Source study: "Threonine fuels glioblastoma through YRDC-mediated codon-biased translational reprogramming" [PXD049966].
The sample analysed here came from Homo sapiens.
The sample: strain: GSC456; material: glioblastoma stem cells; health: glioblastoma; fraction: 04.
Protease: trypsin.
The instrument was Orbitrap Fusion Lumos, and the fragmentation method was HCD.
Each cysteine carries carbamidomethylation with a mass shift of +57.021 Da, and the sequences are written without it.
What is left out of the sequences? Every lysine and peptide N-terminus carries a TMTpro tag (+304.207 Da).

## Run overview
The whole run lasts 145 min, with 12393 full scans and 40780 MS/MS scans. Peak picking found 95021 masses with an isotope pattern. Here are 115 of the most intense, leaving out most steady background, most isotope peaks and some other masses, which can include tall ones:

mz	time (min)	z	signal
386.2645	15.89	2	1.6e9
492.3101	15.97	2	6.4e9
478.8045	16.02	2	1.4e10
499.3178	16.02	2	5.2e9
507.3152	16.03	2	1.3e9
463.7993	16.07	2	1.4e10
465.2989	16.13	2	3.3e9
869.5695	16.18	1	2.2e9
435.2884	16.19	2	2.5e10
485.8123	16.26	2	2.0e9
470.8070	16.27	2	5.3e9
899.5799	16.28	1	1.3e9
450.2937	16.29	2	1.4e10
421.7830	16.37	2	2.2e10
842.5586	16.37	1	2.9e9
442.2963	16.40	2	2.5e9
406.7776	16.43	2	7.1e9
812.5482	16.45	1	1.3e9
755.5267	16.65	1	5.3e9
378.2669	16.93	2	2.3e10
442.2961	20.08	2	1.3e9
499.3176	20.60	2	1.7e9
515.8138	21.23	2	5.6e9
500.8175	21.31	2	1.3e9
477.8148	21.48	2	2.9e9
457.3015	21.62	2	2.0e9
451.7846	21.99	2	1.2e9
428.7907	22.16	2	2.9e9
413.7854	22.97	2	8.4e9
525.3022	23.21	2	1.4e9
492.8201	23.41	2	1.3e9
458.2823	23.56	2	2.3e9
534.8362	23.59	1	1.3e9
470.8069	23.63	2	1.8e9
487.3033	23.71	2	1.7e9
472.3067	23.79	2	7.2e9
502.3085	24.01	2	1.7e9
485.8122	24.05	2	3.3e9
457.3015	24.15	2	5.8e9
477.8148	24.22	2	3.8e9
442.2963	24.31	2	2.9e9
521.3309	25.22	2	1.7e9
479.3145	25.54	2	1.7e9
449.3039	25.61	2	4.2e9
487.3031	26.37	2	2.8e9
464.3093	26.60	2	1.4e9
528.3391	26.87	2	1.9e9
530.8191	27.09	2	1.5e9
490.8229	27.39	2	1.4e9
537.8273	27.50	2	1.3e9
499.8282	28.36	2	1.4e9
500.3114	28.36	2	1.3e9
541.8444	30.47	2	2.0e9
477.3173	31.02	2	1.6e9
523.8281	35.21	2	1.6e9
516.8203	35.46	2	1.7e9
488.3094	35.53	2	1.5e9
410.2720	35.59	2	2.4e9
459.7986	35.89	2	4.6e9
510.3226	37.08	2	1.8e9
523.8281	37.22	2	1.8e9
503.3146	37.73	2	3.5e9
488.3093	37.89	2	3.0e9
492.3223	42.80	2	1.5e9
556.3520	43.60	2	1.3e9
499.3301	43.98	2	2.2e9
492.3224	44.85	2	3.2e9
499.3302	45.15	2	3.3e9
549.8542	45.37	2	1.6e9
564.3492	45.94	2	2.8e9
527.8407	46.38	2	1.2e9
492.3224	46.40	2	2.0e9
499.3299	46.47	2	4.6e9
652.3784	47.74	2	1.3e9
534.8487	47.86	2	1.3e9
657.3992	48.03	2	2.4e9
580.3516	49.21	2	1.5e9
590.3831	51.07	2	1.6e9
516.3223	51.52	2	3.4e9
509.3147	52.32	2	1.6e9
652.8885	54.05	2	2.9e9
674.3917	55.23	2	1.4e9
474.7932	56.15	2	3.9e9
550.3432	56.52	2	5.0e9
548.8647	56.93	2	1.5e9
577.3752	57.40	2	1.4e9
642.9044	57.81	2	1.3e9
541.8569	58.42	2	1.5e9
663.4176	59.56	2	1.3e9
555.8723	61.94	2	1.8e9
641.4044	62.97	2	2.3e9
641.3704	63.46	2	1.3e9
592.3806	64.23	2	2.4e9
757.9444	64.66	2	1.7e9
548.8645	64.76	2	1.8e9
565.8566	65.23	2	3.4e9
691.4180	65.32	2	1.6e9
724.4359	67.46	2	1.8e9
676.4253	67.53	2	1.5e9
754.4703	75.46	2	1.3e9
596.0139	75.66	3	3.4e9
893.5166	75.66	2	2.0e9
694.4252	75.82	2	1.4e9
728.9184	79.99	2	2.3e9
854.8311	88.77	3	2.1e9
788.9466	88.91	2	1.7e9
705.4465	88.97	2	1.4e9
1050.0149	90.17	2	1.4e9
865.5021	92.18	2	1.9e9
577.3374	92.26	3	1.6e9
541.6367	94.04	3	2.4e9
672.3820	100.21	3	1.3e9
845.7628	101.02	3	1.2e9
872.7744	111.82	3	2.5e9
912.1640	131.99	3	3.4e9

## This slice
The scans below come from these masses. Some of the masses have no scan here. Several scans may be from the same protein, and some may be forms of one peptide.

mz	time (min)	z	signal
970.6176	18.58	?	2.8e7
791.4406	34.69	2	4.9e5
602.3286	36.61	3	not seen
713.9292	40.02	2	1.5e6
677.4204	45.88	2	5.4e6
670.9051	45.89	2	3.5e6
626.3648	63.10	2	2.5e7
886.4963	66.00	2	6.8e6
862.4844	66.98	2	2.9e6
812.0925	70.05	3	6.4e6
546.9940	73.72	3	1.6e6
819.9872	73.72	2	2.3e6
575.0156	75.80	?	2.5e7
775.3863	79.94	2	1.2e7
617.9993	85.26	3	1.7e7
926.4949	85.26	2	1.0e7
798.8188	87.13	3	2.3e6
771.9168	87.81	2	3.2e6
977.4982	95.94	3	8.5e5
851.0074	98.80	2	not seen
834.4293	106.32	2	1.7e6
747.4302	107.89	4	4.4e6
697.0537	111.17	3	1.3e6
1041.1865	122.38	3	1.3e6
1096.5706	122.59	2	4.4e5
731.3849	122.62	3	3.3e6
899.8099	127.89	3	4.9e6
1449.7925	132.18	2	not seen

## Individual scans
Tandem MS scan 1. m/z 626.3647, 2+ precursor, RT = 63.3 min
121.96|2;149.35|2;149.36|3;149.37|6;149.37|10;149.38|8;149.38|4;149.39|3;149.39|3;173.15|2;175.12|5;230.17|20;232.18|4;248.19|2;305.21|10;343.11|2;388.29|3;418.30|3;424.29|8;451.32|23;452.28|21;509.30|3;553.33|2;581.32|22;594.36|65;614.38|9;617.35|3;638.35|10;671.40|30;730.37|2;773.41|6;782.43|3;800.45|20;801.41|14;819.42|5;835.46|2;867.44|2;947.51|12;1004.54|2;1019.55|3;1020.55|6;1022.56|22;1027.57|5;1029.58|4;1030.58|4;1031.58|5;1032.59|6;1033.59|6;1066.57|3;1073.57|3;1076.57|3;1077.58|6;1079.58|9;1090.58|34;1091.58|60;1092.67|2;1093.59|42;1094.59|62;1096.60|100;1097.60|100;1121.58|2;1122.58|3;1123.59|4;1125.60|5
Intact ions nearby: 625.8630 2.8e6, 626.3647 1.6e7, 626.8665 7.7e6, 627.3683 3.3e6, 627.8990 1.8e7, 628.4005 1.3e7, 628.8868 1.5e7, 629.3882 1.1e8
Marked peaks: no assignments
Proposed peptide: unassigned

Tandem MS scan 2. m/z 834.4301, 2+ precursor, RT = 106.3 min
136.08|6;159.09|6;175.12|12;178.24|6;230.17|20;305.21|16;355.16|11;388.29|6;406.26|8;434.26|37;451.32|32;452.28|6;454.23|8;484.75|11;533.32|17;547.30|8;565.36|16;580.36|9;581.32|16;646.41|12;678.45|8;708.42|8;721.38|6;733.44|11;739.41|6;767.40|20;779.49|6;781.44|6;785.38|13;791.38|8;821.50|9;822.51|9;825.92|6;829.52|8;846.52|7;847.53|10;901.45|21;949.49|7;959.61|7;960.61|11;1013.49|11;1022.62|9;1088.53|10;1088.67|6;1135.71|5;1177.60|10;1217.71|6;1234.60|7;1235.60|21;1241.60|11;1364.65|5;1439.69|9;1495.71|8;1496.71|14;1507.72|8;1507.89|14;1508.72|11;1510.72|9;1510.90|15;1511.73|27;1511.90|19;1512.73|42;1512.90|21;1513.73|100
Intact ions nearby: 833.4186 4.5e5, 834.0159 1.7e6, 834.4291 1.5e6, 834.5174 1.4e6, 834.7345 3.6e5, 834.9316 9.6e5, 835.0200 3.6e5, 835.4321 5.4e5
Marked peaks: y_1 +R at 175.12 | y_4 +VWS at 547.30 | y_7 +PQE at 901.45 | y_9 +FW at 1234.60 | b_1 +E at 434.26 | b_2 +F at 581.32 | b_3 +W at 767.40 | a_1 at 406.26 | a_3 at 739.41 | precursor-NH3++ at 825.92 | Imm-W at 159.09 | whole tag at 305.21
Proposed peptide: EFWPQEVWSR
How sure: 0.99
Protein: Squalene synthase (FDFT1, P37268)

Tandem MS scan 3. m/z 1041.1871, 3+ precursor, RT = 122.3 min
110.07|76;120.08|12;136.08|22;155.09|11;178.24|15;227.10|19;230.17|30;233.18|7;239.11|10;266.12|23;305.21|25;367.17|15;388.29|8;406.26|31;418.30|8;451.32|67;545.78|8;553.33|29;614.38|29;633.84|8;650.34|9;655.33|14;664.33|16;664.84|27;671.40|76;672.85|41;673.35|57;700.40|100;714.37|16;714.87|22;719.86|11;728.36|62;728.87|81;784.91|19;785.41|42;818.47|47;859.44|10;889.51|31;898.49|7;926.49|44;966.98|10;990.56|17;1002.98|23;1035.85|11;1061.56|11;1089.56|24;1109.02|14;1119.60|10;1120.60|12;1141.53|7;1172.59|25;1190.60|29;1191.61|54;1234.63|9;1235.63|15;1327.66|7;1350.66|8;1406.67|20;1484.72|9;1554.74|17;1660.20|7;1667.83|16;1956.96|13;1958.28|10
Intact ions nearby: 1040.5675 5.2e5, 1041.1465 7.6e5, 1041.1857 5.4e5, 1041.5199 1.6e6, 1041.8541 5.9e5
Marked peaks: y_1 +K at 451.32 | y_2 +Y at 614.38 | y_3 +G at 671.40 | y_4 +F at 818.47 | y_5 +A at 889.51 | y_6 +T at 990.56 | y_7 +E at 1119.60 | y_8 +D at 1234.63 | y_10 +GD at 1406.67 | b_1 +T at 406.26 | b_2 +F at 553.33 | b_3 +F at 700.40 | b_5 +PE at 926.49 | b_6 +Y at 1089.56 | b_7 +T at 1190.60 | b_8 +H at 1327.66 | b_8++ at 664.33 | b_9++ +Q at 728.36 | b_10++ +L at 784.91 | b_7-H2O at 1172.59 | b_8-H2O++ at 655.33 | a_5 at 898.49 | a_6 at 1061.56 | int. PE at 227.10 | int. TH at 239.11 | int. HQ at 266.12 | int. THQ at 367.17 | Imm-H at 110.07 | Imm-F at 120.08 | Imm-Y at 136.08 | whole tag at 305.21 | b_9++ iso1 at 728.87 | y_7 iso1 at 1120.60
Proposed peptide: TFFPEYTHQLFGDDETAFGYK
How sure: 0.99
Protein: Histone acetyltransferase type B catalytic subunit (HAT1, O14929)

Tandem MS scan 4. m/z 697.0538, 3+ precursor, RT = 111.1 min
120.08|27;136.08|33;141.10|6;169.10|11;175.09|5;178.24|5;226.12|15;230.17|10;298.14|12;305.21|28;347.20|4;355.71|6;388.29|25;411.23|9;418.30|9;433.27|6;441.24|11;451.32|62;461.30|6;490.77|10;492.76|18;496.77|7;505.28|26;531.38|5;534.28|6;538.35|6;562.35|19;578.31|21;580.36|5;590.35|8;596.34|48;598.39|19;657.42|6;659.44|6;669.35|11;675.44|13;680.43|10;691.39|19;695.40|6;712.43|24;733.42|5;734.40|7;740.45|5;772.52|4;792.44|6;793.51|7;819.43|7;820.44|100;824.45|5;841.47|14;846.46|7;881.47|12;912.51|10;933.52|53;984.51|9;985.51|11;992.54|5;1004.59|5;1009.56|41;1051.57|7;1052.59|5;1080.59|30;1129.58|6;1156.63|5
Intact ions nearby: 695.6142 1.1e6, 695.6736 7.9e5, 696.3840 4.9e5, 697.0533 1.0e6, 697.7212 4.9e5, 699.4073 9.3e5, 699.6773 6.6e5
Marked peaks: y_1 +K at 451.32 | y_2 +F at 598.39 | y_3 +N at 712.43 | y_4 +E at 841.47 | y_5 +A at 912.51 | y_6 +P at 1009.56 | y_6++ at 505.28 | y_7 +F at 1156.63 | b_3 +SAD at 578.31 | b_4 +L at 691.39 | b_5 +E at 820.44 | b_6 +I at 933.52 | b_7 +F at 1080.59 | y_3-NH3 at 695.40 | y_4-NH3 at 824.45 | y_6-NH3 at 992.54 | y_6-NH3++ at 496.77 | a_5 at 792.44 | a_7 at 1052.59 | int. PA-CO at 141.10 | int. PA at 169.10 | int. PAE at 298.14 | Imm-F at 120.08 | whole tag at 305.21
Proposed peptide: SADLEIFPAENFK
How sure: 0.99
Protein: AP-4 complex subunit epsilon-1 (AP4E1, Q9UPM8)

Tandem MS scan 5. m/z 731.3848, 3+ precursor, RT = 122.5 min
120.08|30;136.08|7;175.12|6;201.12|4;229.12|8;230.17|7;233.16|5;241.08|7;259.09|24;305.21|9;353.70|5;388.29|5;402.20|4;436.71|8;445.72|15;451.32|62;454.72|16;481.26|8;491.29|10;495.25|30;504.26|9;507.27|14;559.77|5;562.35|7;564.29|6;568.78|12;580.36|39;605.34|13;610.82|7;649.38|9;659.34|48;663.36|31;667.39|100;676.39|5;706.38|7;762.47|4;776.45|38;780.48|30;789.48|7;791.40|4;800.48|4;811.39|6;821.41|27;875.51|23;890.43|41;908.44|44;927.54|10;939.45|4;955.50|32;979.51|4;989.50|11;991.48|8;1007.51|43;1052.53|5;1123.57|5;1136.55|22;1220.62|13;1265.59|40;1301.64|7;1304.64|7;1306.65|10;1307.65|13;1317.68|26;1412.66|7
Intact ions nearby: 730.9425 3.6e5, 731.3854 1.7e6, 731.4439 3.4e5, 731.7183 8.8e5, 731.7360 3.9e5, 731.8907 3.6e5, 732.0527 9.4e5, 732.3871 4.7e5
Marked peaks: y_1 +K at 451.32 | y_2 +E at 580.36 | y_3 +S at 667.39 | y_4 +L at 780.48 | y_5 +F at 927.54 | b_1 +W at 491.29 | b_2 +N at 605.34 | b_3 +T at 706.38 | b_4 +D at 821.41 | b_5 +S at 908.44 | b_6 +V at 1007.51 | b_7 +E at 1136.55 | b_8 +E at 1265.59 | b_9 +F at 1412.66 | y_2-H2O at 562.35 | y_3-H2O at 649.38 | y_4-H2O at 762.47 | b_5-H2O at 890.43 | b_6-H2O at 989.50 | a_6 at 979.51 | int. LS at 201.12 | int. VE at 229.12 | int. EE-H2O at 241.08 | int. EE at 259.09 | Imm-F at 120.08 | whole tag at 305.21
Proposed peptide: WNTDSVEEFLSEK
How sure: 0.99
Protein: Selenoprotein F (SELENOF, O60613)

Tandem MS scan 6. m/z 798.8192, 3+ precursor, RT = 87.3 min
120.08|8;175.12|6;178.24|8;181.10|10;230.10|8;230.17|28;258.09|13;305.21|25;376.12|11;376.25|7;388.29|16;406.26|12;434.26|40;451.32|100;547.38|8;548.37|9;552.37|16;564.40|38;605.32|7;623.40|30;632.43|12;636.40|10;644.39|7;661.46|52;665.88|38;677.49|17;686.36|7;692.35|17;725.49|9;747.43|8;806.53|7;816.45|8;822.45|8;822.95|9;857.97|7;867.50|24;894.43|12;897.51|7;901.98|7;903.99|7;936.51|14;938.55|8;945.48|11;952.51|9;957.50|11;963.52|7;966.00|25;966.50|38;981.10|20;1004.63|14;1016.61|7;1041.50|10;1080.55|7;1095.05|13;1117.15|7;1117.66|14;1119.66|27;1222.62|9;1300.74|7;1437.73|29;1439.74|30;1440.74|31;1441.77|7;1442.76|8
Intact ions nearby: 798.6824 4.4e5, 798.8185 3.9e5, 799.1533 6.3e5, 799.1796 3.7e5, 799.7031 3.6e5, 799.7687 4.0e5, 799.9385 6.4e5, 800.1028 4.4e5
Marked peaks: y_1 +K at 451.32 | y_2 +L at 564.40 | y_3 +P at 661.46 | y_4++ +K at 547.38 | y_6++ +GL at 632.43 | y_8++ +SV at 725.49 | y_13++ at 981.10 | b_1 +E at 434.26 | b_3 +PL at 644.39 | b_6 +GED at 945.48 | b_11++ at 867.50 | a_1 at 406.26 | whole tag at 305.21
Proposed peptide: EPLGEDSVGLKPLK
How sure: 0.99
Protein: Neurogenic locus notch homolog protein 1 (NOTCH1, P46531)

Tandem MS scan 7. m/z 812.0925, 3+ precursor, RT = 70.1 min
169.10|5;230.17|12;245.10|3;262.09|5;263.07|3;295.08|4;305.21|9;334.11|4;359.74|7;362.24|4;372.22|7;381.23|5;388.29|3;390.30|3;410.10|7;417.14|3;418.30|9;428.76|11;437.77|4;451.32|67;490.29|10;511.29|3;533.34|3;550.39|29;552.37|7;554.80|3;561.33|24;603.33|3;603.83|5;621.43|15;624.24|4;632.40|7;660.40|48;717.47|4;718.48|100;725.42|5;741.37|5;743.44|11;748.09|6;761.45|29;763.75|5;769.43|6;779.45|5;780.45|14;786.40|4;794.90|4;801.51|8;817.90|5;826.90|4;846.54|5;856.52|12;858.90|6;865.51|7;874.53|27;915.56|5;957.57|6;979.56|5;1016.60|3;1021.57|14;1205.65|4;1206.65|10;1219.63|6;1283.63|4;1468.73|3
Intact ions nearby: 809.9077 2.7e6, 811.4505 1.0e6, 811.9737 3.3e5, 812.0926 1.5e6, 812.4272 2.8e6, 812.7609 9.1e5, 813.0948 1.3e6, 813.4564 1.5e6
Marked peaks: y_1 +K at 451.32 | y_2 +V at 550.39 | y_3 +A at 621.43 | y_4 +P at 718.48 | y_4++ at 359.74 | y_5 +M[+15.9949] at 865.51 | y_6 +N at 979.56 | b_1 +G at 362.24 | b_2 +Q at 490.29 | b_3 +A at 561.33 | b_4 +V at 660.40 | b_5 +T at 761.45 | b_6 +L at 874.53 | b_9 +MM[+31.9898]D at 1283.63 | y_5-CH4SO at 801.51 | y_6-CH4SO at 915.56 | y_7-CH4SO at 1016.60 | b_5-H2O at 743.44 | b_6-H2O at 856.52 | a_3 at 533.34 | a_4 at 632.40 | a_6 at 846.54 | int. PA at 169.10 | int. M[+15.9949]P at 245.10 | int. NM[+15.9949] at 262.09 | int. MM[+31.9898] at 295.08 | int. MM[+31.9898]D at 410.10 | whole tag at 305.21
Proposed peptide: GQAVTLMM[+31.9898]DATNM[+15.9949]PAVK
How sure: 0.45
Runners-up: GQAVTLM[+31.9898]MDATNM[+15.9949]PAVK (confidence 0.45)
Protein: Squalene synthase (FDFT1, P37268)

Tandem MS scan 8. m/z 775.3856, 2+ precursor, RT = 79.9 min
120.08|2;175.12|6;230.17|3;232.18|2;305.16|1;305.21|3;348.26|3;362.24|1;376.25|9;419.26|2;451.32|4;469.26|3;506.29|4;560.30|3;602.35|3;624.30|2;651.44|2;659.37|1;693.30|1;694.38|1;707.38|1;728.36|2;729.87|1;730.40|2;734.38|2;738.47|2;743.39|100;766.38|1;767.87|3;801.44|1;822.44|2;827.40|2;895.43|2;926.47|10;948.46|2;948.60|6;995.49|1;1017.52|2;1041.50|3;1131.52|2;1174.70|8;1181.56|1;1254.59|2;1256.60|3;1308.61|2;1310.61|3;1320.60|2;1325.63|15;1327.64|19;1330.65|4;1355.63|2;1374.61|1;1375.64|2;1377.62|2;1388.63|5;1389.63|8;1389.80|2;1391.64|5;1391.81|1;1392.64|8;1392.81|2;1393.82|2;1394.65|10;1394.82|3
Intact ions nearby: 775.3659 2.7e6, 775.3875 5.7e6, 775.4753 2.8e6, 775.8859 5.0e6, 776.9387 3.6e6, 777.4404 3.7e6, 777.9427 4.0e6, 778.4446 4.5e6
Marked peaks: y_1 +R at 175.12 | y_8 at 1131.52 | b_1 +N at 419.26 | b_3 +FQ at 694.38 | b_4 +Q at 822.44 | precursor-H2O++ at 766.38 | Imm-F at 120.08 | whole tag at 305.21
Proposed peptide: NFQQYFQDR
How sure: 0.90
Protein: Lipase maturation factor 1 (LMF1, Q96S06)
Likely interfering peptide: APEPLSSLK, charge 2, m/z 775.48; its peaks: y_1 at 451.32 | b_3 at 602.35 | y_3 at 651.44 | y_4 at 738.47 | y_6 at 948.60 | y_8 at 1174.70

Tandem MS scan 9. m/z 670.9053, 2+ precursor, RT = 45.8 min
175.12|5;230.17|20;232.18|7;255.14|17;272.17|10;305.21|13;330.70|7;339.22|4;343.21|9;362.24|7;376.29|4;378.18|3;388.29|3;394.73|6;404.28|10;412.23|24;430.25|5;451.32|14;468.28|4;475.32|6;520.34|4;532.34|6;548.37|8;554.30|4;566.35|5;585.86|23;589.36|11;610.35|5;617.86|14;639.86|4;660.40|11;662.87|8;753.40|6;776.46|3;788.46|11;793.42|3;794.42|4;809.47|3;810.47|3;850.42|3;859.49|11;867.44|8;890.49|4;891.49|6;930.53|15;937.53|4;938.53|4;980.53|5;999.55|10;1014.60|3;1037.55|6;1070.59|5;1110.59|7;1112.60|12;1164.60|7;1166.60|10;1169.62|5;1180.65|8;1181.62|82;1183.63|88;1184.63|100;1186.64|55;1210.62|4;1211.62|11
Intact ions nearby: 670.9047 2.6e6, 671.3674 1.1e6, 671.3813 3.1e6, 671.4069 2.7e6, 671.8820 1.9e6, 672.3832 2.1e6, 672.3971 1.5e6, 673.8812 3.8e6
Marked peaks: no assignments
Proposed peptide: unassigned

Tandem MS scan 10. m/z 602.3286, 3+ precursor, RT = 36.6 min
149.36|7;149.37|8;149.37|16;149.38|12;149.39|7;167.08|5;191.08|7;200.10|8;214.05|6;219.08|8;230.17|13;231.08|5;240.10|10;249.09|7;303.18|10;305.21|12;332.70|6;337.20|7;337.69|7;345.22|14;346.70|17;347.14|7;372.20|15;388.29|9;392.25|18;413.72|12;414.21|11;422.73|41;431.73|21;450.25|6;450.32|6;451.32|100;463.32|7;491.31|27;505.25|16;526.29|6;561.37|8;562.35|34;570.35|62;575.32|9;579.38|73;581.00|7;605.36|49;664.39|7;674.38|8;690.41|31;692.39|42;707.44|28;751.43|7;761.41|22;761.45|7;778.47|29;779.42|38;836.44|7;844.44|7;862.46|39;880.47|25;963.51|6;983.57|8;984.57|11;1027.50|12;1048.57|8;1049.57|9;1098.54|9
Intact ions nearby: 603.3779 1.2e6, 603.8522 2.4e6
Marked peaks: y_1 +K at 451.32 | y_2 +Q at 579.38 | y_3 +Q at 707.44 | y_4 +A at 778.47 | b_1 +S at 392.25 | b_2 +V at 491.31 | b_3 +N at 605.36 | b_4 +S at 692.39 | b_5 +S at 779.42 | b_6 +T at 880.47 | b_7 +M[+15.9949] at 1027.50 | b_8 +A at 1098.54 | y_2-H2O at 561.37 | y_2-NH3 at 562.35 | y_3-NH3 at 690.41 | y_4-NH3 at 761.45 | b_4-H2O at 674.38 | b_5-H2O at 761.41 | b_6-H2O at 862.46 | b_7-CH4SO at 963.51 | a_2 at 463.32 | a_4 at 664.39 | a_5 at 751.43 | precursor-CH4SO+++ at 581.00 | int. M[+15.9949]A-CO at 191.08 | int. AQ at 200.10 | int. M[+15.9949]A at 219.08 | int. TM[+15.9949]-H2O at 231.08 | int. TM[+15.9949] at 249.09 | int. M[+15.9949]AQ at 347.14 | whole tag at 305.21
Proposed peptide: SVNSSTM[+15.9949]AQQK
How sure: 0.99
Protein: a variant or close relative of Septin-7 (SEPTIN7, Q16181)

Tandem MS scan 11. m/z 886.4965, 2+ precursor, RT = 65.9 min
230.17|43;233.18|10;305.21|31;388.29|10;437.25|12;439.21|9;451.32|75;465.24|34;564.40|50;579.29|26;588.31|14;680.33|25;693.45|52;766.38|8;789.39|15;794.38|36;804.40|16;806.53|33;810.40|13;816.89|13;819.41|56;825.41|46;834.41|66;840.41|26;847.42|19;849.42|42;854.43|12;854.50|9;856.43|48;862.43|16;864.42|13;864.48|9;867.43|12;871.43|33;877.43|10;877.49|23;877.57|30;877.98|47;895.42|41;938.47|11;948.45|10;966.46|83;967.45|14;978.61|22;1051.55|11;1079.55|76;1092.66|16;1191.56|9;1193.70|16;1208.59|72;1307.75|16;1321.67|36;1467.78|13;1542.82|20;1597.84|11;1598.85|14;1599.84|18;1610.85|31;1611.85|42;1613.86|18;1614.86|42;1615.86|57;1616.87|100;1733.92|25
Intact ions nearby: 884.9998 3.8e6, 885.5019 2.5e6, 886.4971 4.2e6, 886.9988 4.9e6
Marked peaks: y_1 +K at 451.32 | y_2 +L at 564.40 | y_3 +E at 693.45 | y_4 +I at 806.53 | y_5 +A at 877.57 | y_6 +T at 978.61 | y_7 +N at 1092.66 | y_8 +T at 1193.70 | y_9 +N at 1307.75 | b_1 +C at 465.24 | b_2 +N at 579.29 | b_3 +T at 680.33 | b_4 +N at 794.38 | b_5 +T at 895.42 | b_6 +A at 966.46 | b_7 +I at 1079.55 | b_8 +E at 1208.59 | b_9 +L at 1321.67 | b_6-H2O at 948.45 | b_8-NH3 at 1191.56 | a_1 at 437.25 | a_4 at 766.38 | a_5 at 867.43 | a_6 at 938.47 | a_7 at 1051.55 | precursor-H2O++ at 877.49 | precursor-NH3++ at 877.98 | whole tag at 305.21
Proposed peptide: CNTNTAIELK
How sure: 0.99
Protein: Histone acetyltransferase type B catalytic subunit (HAT1, O14929)

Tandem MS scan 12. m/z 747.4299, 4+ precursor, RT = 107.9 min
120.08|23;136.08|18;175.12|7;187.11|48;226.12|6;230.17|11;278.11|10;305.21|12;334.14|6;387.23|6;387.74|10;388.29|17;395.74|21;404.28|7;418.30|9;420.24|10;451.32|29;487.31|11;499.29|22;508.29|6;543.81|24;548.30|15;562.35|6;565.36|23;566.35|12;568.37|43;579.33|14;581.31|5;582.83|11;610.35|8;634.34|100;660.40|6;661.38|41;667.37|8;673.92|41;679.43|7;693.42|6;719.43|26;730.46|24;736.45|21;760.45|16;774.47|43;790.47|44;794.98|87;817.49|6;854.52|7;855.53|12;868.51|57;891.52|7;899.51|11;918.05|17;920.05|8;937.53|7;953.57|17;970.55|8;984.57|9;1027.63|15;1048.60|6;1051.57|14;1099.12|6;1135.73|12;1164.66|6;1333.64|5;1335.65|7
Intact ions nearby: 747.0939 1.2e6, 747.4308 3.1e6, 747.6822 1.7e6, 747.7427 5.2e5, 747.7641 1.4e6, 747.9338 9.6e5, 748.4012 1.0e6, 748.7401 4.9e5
Marked peaks: y_1 +K at 451.32 | y_2 +N at 565.36 | y_3 +Q at 693.42 | y_4 +P at 790.47 | y_4++ at 395.74 | y_5 +T at 891.52 | b_1 +D at 420.24 | b_2 +Q at 548.30 | b_3 +L at 661.38 | b_4 +I at 774.47 | b_5 +Y at 937.53 | b_6 +N at 1051.57 | b_7 +L at 1164.66 | b_9++ +LK at 855.53 | b_10++ +E at 920.05 | b_11++ +E at 984.57 | b_12++ +Q at 1048.60 | b_13++ +T at 1099.12 | y_4-NH3++ at 387.23 | Imm-Y at 136.08 | whole tag at 305.21
Proposed peptide: DQLIYNLLKEEQTPQNK
How sure: 0.99
Protein: L-lactate dehydrogenase A chain (LDHA, P00338)

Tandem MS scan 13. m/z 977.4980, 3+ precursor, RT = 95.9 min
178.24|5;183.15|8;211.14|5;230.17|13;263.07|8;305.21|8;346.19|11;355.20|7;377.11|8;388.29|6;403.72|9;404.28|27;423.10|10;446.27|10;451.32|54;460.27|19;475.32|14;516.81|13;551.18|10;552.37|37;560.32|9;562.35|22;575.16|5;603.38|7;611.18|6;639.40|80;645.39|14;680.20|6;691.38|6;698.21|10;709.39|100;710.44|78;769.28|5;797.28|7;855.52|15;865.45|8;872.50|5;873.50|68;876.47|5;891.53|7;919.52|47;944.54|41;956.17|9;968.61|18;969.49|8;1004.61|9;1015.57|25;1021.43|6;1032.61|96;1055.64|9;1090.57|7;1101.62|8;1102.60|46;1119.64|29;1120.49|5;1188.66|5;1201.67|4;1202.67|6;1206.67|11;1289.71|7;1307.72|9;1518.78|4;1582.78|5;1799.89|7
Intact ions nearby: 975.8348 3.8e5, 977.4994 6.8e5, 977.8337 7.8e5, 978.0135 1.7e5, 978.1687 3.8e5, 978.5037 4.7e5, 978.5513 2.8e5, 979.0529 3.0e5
Marked peaks: y_1 +K at 451.32 | y_2 +T at 552.37 | y_3 +S at 639.40 | y_4 +A at 710.44 | y_5 +Y at 873.50 | y_6 +A at 944.54 | y_7 +A at 1015.57 | y_8 +S at 1102.60 | y_9 +V at 1201.67 | b_1 +V at 404.28 | b_2 +A at 475.32 | b_3 +S at 562.35 | b_4 +M[+15.9949] at 709.39 | b_6 +PL at 919.52 | b_7 +I at 1032.61 | b_8 +S at 1119.64 | b_9 +S at 1206.67 | b_10 +T at 1307.72 | b_12 +CD at 1582.78 | b_4-CH4SO at 645.39 | b_4-H2O at 691.38 | b_6-CH4SO at 855.52 | b_7-CH4SO at 968.61 | b_8-CH4SO at 1055.64 | b_8-H2O at 1101.62 | b_9-H2O at 1188.66 | b_10-H2O at 1289.71 | b_12-CH4SO at 1518.78 | a_6 at 891.53 | a_7 at 1004.61 | precursor-CH4SO+++ at 956.17 | int. PL-CO at 183.15 | int. PL at 211.14 | int. DM[+15.9949] at 263.07 | int. TCD at 377.11 | int. CDM[+15.9949] at 423.10 | whole tag at 305.21 | y_9 iso1 at 1202.67
Proposed peptide: VASM[+15.9949]PLISSTCDM[+15.9949]VSAAYASTK
How sure: 0.99
Protein: Perilipin-3 (PLIN3, O60664)

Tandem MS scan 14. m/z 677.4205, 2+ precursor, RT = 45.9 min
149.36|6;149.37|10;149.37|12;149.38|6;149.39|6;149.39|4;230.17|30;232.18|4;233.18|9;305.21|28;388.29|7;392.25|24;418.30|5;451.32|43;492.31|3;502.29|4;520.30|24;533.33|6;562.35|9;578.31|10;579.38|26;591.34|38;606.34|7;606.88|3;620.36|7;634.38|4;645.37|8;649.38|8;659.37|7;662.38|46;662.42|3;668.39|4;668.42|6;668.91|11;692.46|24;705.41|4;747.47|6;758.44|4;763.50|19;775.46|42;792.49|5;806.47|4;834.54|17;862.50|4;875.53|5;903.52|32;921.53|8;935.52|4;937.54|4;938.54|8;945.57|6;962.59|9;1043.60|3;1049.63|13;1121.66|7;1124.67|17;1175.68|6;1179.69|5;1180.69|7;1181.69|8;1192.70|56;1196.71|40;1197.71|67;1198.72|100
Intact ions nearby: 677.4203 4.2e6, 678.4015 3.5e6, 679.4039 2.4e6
Marked peaks: y_1 +K at 451.32 | y_2 +Q at 579.38 | y_3 +L at 692.46 | y_4 +A at 763.50 | y_5 +A at 834.54 | y_6 +Q at 962.59 | b_1 +S at 392.25 | b_2 +Q at 520.30 | b_3 +A at 591.34 | b_4 +A at 662.38 | b_5 +L at 775.46 | b_6 +Q at 903.52 | y_2-NH3 at 562.35 | y_6-NH3 at 945.57 | b_2-H2O at 502.29 | b_5-NH3 at 758.44 | a_2 at 492.31 | a_4 at 634.38 | a_5 at 747.47 | a_6 at 875.53 | precursor-H2O++ at 668.42 | precursor-NH3++ at 668.91 | whole tag at 305.21
Proposed peptide: SQAALQK
How sure: 0.99
Protein: MICOS complex subunit MIC13 (MICOS13, Q5XKP0) (or a close relative)

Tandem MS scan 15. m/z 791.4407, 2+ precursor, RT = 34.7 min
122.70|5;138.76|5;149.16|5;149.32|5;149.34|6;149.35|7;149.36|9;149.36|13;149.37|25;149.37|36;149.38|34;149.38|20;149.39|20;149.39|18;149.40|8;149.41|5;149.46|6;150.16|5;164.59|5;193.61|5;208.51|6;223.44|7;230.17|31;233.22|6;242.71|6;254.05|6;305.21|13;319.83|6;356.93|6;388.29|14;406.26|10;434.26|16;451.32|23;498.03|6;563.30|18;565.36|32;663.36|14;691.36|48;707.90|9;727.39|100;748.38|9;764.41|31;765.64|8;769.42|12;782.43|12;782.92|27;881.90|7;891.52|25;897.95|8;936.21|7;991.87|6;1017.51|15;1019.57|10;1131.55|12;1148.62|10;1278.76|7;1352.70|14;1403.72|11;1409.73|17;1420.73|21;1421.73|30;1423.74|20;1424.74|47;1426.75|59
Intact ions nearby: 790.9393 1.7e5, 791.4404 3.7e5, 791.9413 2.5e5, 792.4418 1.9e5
Compared with scan 12, the neutral mass is about 1404.82 Da lighter. The peaks in common include that scan's y_1, y_2 and y_5.
Marked peaks: y_1 +K at 451.32 | y_2 +N at 565.36 | y_5 +TPQ at 891.52 | y_6 +Q at 1019.57 | y_7 +E at 1148.62 | b_1 +E at 434.26 | b_2 +E at 563.30 | b_3 +Q at 691.36 | b_6 +TPQ at 1017.51 | b_7 +N at 1131.55 | a_1 at 406.26 | a_3 at 663.36 | precursor-H2O++ at 782.43 | precursor-NH3++ at 782.92 | whole tag at 305.21
Proposed peptide: EEQTPQNK
How sure: 0.90
Protein: L-lactate dehydrogenase A chain (LDHA, P00338)

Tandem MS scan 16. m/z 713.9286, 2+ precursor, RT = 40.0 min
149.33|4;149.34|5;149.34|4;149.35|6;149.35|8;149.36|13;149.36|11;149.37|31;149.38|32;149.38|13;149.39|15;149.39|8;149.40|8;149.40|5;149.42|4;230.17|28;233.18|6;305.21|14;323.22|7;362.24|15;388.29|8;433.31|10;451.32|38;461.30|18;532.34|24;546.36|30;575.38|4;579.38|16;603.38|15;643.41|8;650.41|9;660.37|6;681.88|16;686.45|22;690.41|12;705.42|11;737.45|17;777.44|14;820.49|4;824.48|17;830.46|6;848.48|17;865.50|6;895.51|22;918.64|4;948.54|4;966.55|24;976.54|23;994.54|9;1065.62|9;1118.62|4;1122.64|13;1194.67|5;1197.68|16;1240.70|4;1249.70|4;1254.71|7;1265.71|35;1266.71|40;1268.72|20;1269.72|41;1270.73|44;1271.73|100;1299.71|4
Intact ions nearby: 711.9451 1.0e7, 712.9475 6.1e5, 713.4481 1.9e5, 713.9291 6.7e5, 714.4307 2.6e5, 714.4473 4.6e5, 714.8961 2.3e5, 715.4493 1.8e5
Marked peaks: y_1 +K at 451.32 | y_2 +Q at 579.38 | y_3 +A at 650.41 | y_4 +S at 737.45 | y_5 +S at 824.48 | y_6 +A at 895.51 | y_7 +A at 966.55 | y_8 +V at 1065.62 | b_1 +G at 362.24 | b_2 +V at 461.30 | b_3 +A at 532.34 | b_4 +A at 603.38 | b_5 +S at 690.41 | b_6 +S at 777.44 | b_7 +A at 848.48 | b_8 +Q at 976.54 | y_7-H2O at 948.54 | b_7-H2O at 830.46 | a_2 at 433.31 | a_4 at 575.38 | precursor-NH3++ at 705.42 | whole tag at 305.21
Proposed peptide: GVAASSAQK
How sure: 0.99
Protein: ATP-dependent RNA helicase DDX55 (DDX55, Q8NHQ9)

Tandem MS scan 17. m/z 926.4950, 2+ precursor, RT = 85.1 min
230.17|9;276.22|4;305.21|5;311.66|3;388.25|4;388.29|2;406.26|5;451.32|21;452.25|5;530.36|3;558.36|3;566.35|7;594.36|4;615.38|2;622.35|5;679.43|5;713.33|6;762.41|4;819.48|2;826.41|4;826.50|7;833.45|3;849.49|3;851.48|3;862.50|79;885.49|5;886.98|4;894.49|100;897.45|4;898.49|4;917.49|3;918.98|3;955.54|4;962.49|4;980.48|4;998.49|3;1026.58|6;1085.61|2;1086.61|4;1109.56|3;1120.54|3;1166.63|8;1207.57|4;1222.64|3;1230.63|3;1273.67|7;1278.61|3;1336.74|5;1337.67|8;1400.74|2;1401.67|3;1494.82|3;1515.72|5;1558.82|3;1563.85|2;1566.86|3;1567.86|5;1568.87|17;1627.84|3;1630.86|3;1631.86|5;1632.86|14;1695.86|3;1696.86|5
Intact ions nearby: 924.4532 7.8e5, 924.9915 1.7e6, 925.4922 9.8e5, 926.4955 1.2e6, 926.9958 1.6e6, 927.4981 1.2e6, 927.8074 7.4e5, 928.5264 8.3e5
Marked peaks: y_1 +K at 451.32 | y_2 +D at 566.35 | y_3 +L at 679.43 | y_4 +F at 826.50 | y_5 +E at 955.54 | y_6 +A at 1026.58 | y_8 +GM[+15.9949] at 1230.63 | y_10 +GI at 1400.74 | b_1 +M[+15.9949] at 452.25 | b_3 +GI at 622.35 | b_5 +GM[+15.9949] at 826.41 | b_6 +A at 897.45 | b_10 at 1401.67 | y_8-CH4SO at 1166.63 | y_10-CH4SO at 1336.74 | b_3-CH4SO at 558.36 | b_4-CH4SO at 615.38 | b_5-CH4SO at 762.41 | b_6-CH4SO at 833.45 | b_7-CH4SO at 962.49 | b_8-CH4SO at 1109.56 | b_9-CH4SO at 1222.64 | b_10-CH4SO at 1337.67 | a_3 at 594.36 | precursor-CH4SO++ at 894.49 | precursor-H2O++ at 917.49 | whole tag at 305.21
Proposed peptide: M[+15.9949]GIGM[+15.9949]AEFLDK
How sure: 0.99
Protein: Squalene synthase (FDFT1, P37268)

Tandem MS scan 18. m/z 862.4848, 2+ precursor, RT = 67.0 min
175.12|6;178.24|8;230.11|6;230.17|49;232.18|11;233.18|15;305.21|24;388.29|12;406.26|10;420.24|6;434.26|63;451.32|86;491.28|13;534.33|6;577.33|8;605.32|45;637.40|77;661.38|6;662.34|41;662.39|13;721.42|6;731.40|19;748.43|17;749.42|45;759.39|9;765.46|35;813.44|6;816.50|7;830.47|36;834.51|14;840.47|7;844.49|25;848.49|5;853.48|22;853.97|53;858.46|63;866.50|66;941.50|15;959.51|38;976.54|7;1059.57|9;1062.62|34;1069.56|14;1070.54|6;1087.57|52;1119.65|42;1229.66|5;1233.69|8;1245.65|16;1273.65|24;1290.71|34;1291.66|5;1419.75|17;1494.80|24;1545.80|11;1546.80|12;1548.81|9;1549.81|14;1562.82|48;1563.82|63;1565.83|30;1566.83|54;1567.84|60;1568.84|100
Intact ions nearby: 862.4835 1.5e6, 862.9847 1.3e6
Marked peaks: y_1 +K at 451.32 | y_2 +W at 637.40 | y_3 +Q at 765.46 | y_4 +T at 866.50 | y_6 +PV at 1062.62 | y_7 +G at 1119.65 | y_8 +N at 1233.69 | y_9 +G at 1290.71 | b_1 +E at 434.26 | b_2 +G at 491.28 | b_3 +N at 605.32 | b_4 +G at 662.34 | b_5 +P at 759.39 | b_6 +V at 858.46 | b_7 +T at 959.51 | b_8 +Q at 1087.57 | b_9 +W at 1273.65 | y_3-NH3 at 748.43 | y_4-H2O at 848.49 | b_7-H2O at 941.50 | b_8-H2O at 1069.56 | b_8-NH3 at 1070.54 | a_1 at 406.26 | a_3 at 577.33 | a_6 at 830.47 | a_8 at 1059.57 | a_9 at 1245.65 | precursor-H2O++ at 853.48 | precursor-NH3++ at 853.97 | int. TQ at 230.11 | whole tag at 305.21
Proposed peptide: EGNGPVTQWK
How sure: 0.99
Protein: Spindlin-1 (SPIN1, Q9Y657)

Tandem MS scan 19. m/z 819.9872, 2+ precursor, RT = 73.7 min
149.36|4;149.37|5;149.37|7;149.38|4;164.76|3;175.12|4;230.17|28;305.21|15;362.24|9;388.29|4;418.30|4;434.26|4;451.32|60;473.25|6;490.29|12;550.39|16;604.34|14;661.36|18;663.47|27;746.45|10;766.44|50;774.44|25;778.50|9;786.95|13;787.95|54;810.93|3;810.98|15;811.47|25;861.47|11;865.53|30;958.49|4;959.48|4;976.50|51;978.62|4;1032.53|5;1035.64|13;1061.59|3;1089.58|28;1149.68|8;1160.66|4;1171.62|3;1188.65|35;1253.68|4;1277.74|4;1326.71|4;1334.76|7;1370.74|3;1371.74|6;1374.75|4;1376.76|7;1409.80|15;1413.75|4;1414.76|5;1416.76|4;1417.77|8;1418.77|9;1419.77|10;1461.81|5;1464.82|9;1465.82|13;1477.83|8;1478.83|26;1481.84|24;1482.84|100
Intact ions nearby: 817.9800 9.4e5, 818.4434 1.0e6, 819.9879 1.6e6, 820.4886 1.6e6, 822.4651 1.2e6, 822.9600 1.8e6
Marked peaks: y_1 +K at 451.32 | y_2 +V at 550.39 | y_3 +L at 663.47 | y_4 +D at 778.50 | y_5 +S at 865.53 | y_6 +I at 978.62 | y_7 +G at 1035.64 | y_8 +N at 1149.68 | y_9 +Q at 1277.74 | b_1 +G at 362.24 | b_2 +Q at 490.29 | b_3 +N at 604.34 | b_4 +G at 661.36 | b_5 +I at 774.44 | b_6 +S at 861.47 | b_7 +D at 976.50 | b_8 +L at 1089.58 | b_9 +V at 1188.65 | b_7-H2O at 958.49 | b_7-NH3 at 959.48 | b_9-NH3 at 1171.62 | a_5 at 746.45 | a_8 at 1061.59 | a_9 at 1160.66 | precursor-H2O++ at 810.98 | precursor-NH3++ at 811.47 | whole tag at 305.21
Proposed peptide: GQNGISDLVK
How sure: 0.99
Protein: L-lactate dehydrogenase A chain (LDHA, P00338)

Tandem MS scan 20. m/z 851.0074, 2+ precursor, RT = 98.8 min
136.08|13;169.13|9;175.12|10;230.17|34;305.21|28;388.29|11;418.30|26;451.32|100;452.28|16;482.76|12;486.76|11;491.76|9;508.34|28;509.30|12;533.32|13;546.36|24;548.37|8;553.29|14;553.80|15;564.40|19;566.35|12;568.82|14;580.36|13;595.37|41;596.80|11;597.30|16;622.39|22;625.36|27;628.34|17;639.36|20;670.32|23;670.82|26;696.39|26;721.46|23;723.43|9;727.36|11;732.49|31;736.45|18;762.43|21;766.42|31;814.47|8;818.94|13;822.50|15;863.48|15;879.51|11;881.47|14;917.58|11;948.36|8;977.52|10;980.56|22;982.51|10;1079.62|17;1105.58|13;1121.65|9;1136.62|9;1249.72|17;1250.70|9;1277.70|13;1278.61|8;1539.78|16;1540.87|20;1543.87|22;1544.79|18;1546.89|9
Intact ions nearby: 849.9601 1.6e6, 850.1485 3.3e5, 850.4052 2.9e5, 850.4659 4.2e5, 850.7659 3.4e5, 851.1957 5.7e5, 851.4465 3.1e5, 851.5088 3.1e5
Marked peaks: y_1 +K at 451.32 | y_2 +E at 580.36 | y_4 +GE at 766.42 | y_5 +I at 879.51 | y_6 +T at 980.56 | y_7 +V at 1079.62 | b_1 +F at 452.28 | b_2 +G at 509.30 | b_3 +I at 622.39 | b_4 +V at 721.46 | b_5 +T at 822.50 | b_8 +IGE at 1121.65 | b_9 +E at 1250.70 | b_6-H2O at 917.58 | whole tag at 305.21
Proposed peptide: FGIVTIGEEK
How sure: 0.99
Protein: Neuronal membrane glycoprotein M6-a (GPM6A, P51674)

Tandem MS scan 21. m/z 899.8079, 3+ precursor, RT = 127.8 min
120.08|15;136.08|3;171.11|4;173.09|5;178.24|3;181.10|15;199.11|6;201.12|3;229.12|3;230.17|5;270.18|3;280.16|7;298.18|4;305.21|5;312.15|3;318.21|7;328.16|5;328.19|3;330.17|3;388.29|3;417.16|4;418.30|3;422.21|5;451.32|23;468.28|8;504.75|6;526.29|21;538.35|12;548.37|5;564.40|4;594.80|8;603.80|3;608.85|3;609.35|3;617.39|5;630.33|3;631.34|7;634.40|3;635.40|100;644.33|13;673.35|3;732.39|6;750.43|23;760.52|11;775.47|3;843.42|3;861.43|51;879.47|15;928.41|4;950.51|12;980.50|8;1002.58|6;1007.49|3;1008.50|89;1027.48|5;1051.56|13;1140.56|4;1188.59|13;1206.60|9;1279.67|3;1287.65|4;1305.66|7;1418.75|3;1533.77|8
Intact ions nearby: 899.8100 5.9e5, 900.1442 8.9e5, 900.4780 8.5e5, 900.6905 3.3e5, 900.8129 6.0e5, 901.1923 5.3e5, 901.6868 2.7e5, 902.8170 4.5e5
Marked peaks: y_1 +K at 451.32 | y_2 +S at 538.35 | y_3 +P at 635.40 | y_3++ at 318.21 | y_4 +D at 750.43 | y_5 +E at 879.47 | y_6 +A at 950.51 | y_7 +T at 1051.56 | y_7++ at 526.29 | y_9 +DI at 1279.67 | b_1 +Y at 468.28 | b_2 +Y at 631.34 | b_3 +T at 732.39 | b_4 +E at 861.43 | b_5 +F at 1008.50 | b_7 +PT at 1206.60 | b_8 +V at 1305.66 | b_9 +L at 1418.75 | b_10 +D at 1533.77 | y_3-H2O at 617.39 | b_4-H2O at 843.42 | b_7-H2O at 1188.59 | b_8-H2O at 1287.65 | a_5 at 980.50 | int. PT-CO at 171.11 | int. TA at 173.09 | int. PT-H2O at 181.10 | int. PT at 199.11 | int. TV at 201.12 | int. LD at 229.12 | int. PTV-H2O at 280.16 | int. PTV at 298.18 | int. DIT-H2O at 312.15 | int. VLD at 328.19 | int. DIT at 330.17 | int. TAED at 417.16 | Imm-F at 120.08 | Imm-Y at 136.08 | whole tag at 305.21
Proposed peptide: YYTEFPTVLDITAEDPSK
How sure: 0.99
Protein: Histone acetyltransferase type B catalytic subunit (HAT1, O14929)

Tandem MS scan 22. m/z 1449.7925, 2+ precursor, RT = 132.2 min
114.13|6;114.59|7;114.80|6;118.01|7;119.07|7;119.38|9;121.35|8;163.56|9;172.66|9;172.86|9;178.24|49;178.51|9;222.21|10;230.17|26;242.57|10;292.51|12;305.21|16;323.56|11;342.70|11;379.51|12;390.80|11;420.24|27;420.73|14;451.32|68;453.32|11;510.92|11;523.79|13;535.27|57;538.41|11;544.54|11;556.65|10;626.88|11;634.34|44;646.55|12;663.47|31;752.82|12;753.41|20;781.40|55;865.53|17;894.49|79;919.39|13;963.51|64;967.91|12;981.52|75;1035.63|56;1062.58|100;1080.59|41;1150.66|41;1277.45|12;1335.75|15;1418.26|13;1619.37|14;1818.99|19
Compared with scan 19, this peptide measures about 1259.61 Da heavier. The peaks in common include scan 19's y_1, y_3, y_5 and y_7.
Marked peaks: y_1 +K at 451.32 | y_3 +LV at 663.47 | y_5 +SD at 865.53 | y_7 +GI at 1035.63 | y_8 +N[+0.9840] at 1150.66 | y_10 +GQ at 1335.75 | y_14 at 1818.99 | b_1 +D at 420.24 | b_2 +D at 535.27 | b_3 +V at 634.34 | b_4 +F at 781.40 | b_5 +L at 894.49 | b_6 +S at 981.52 | b_7 +V at 1080.59 | b_6-H2O at 963.51 | b_7-H2O at 1062.58 | a_4 at 753.41 | whole tag at 305.21
Proposed peptide: DDVFLSVPCILGQN[+0.9840]GISDLVK
How sure: 0.99
Protein: L-lactate dehydrogenase A chain (LDHA, P00338)

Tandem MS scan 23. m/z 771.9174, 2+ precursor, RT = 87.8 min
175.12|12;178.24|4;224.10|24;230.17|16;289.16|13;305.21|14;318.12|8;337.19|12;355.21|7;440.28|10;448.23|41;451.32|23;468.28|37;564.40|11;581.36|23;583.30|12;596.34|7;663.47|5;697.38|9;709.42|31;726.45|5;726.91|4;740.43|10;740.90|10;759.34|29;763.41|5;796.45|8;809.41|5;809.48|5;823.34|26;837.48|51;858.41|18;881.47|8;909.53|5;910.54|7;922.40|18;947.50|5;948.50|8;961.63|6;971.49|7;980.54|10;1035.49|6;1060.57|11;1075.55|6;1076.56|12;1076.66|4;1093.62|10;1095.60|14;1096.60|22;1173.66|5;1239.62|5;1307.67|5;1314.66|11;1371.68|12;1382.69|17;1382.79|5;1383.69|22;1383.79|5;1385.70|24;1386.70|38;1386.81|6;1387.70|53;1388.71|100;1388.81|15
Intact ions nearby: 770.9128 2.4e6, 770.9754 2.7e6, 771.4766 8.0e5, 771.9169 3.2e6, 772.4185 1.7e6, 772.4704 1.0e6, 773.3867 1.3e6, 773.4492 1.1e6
Marked peaks: y_1 +R at 175.12 | y_3 +IC at 448.23 | y_8 at 947.50 | y_9 +Q at 1075.55 | b_1 +Y at 468.28 | b_2 +Q at 596.34 | b_3 +T at 697.38 | b_4 +V at 796.45 | b_5 +I at 909.53 | b_7 +AD at 1095.60 | y_2-NH3 at 318.12 | a_1 at 440.28 | whole tag at 305.21
Proposed peptide: YQTVIADICR
How sure: 0.99
Protein: Squalene synthase (FDFT1, P37268)

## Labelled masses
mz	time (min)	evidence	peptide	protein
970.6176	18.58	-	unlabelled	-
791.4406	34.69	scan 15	EEQTPQNK	LDHA
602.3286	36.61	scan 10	SVNSSTM[+15.9949]AQQK	a variant or close relative of SEPTIN7
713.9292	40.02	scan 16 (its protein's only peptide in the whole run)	GVAASSAQK	DDX55 (rests on one peptide)
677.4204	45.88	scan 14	SQAALQK	MICOS13 (or a close relative)
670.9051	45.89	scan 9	unlabelled	-
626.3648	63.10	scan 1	unlabelled	-
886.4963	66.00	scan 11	CNTNTAIELK	HAT1
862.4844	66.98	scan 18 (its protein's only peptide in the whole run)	EGNGPVTQWK	SPIN1 (rests on one peptide)
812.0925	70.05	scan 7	GQAVTLMM[+31.9898]DATNM[+15.9949]PAVK (site uncertain)	FDFT1
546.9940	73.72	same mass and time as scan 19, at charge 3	GQNGISDLVK	LDHA
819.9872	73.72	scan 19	GQNGISDLVK	LDHA
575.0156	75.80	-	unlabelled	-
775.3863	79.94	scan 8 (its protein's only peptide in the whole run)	NFQQYFQDR	LMF1 (rests on one peptide)
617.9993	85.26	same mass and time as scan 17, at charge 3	M[+15.9949]GIGM[+15.9949]AEFLDK	FDFT1
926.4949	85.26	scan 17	M[+15.9949]GIGM[+15.9949]AEFLDK	FDFT1
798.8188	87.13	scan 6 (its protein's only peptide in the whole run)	EPLGEDSVGLKPLK	NOTCH1 (rests on one peptide)
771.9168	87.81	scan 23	YQTVIADICR	FDFT1
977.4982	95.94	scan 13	VASM[+15.9949]PLISSTCDM[+15.9949]VSAAYASTK	PLIN3
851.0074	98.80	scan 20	FGIVTIGEEK	GPM6A
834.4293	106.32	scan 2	EFWPQEVWSR	FDFT1
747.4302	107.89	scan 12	DQLIYNLLKEEQTPQNK	LDHA
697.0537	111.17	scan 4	SADLEIFPAENFK	AP4E1
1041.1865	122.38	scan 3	TFFPEYTHQLFGDDETAFGYK	HAT1
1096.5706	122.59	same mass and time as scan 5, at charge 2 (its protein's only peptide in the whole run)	WNTDSVEEFLSEK	SELENOF (rests on one peptide)
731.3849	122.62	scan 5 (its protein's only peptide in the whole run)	WNTDSVEEFLSEK	SELENOF (rests on one peptide)
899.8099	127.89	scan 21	YYTEFPTVLDITAEDPSK	HAT1
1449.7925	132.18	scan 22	DDVFLSVPCILGQN[+0.9840]GISDLVK	LDHA

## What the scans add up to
- Scans 2, 7, 17 and 23: 4 peptides of Squalene synthase (FDFT1, P37268). These scans cover residues 139-148, 150-160, 229-238 and 319-335 of its 417 residues.
- Scans 3, 11 and 21: 3 peptides of Histone acetyltransferase type B catalytic subunit (HAT1, O14929). These scans cover residues 27-36, 50-70 and 263-280 of its 419 residues.
- Scans 12, 15, 19 and 22: 4 peptides of L-lactate dehydrogenase A chain (LDHA, P00338). These scans cover residues 6-22 and 285-305 of its 332 residues.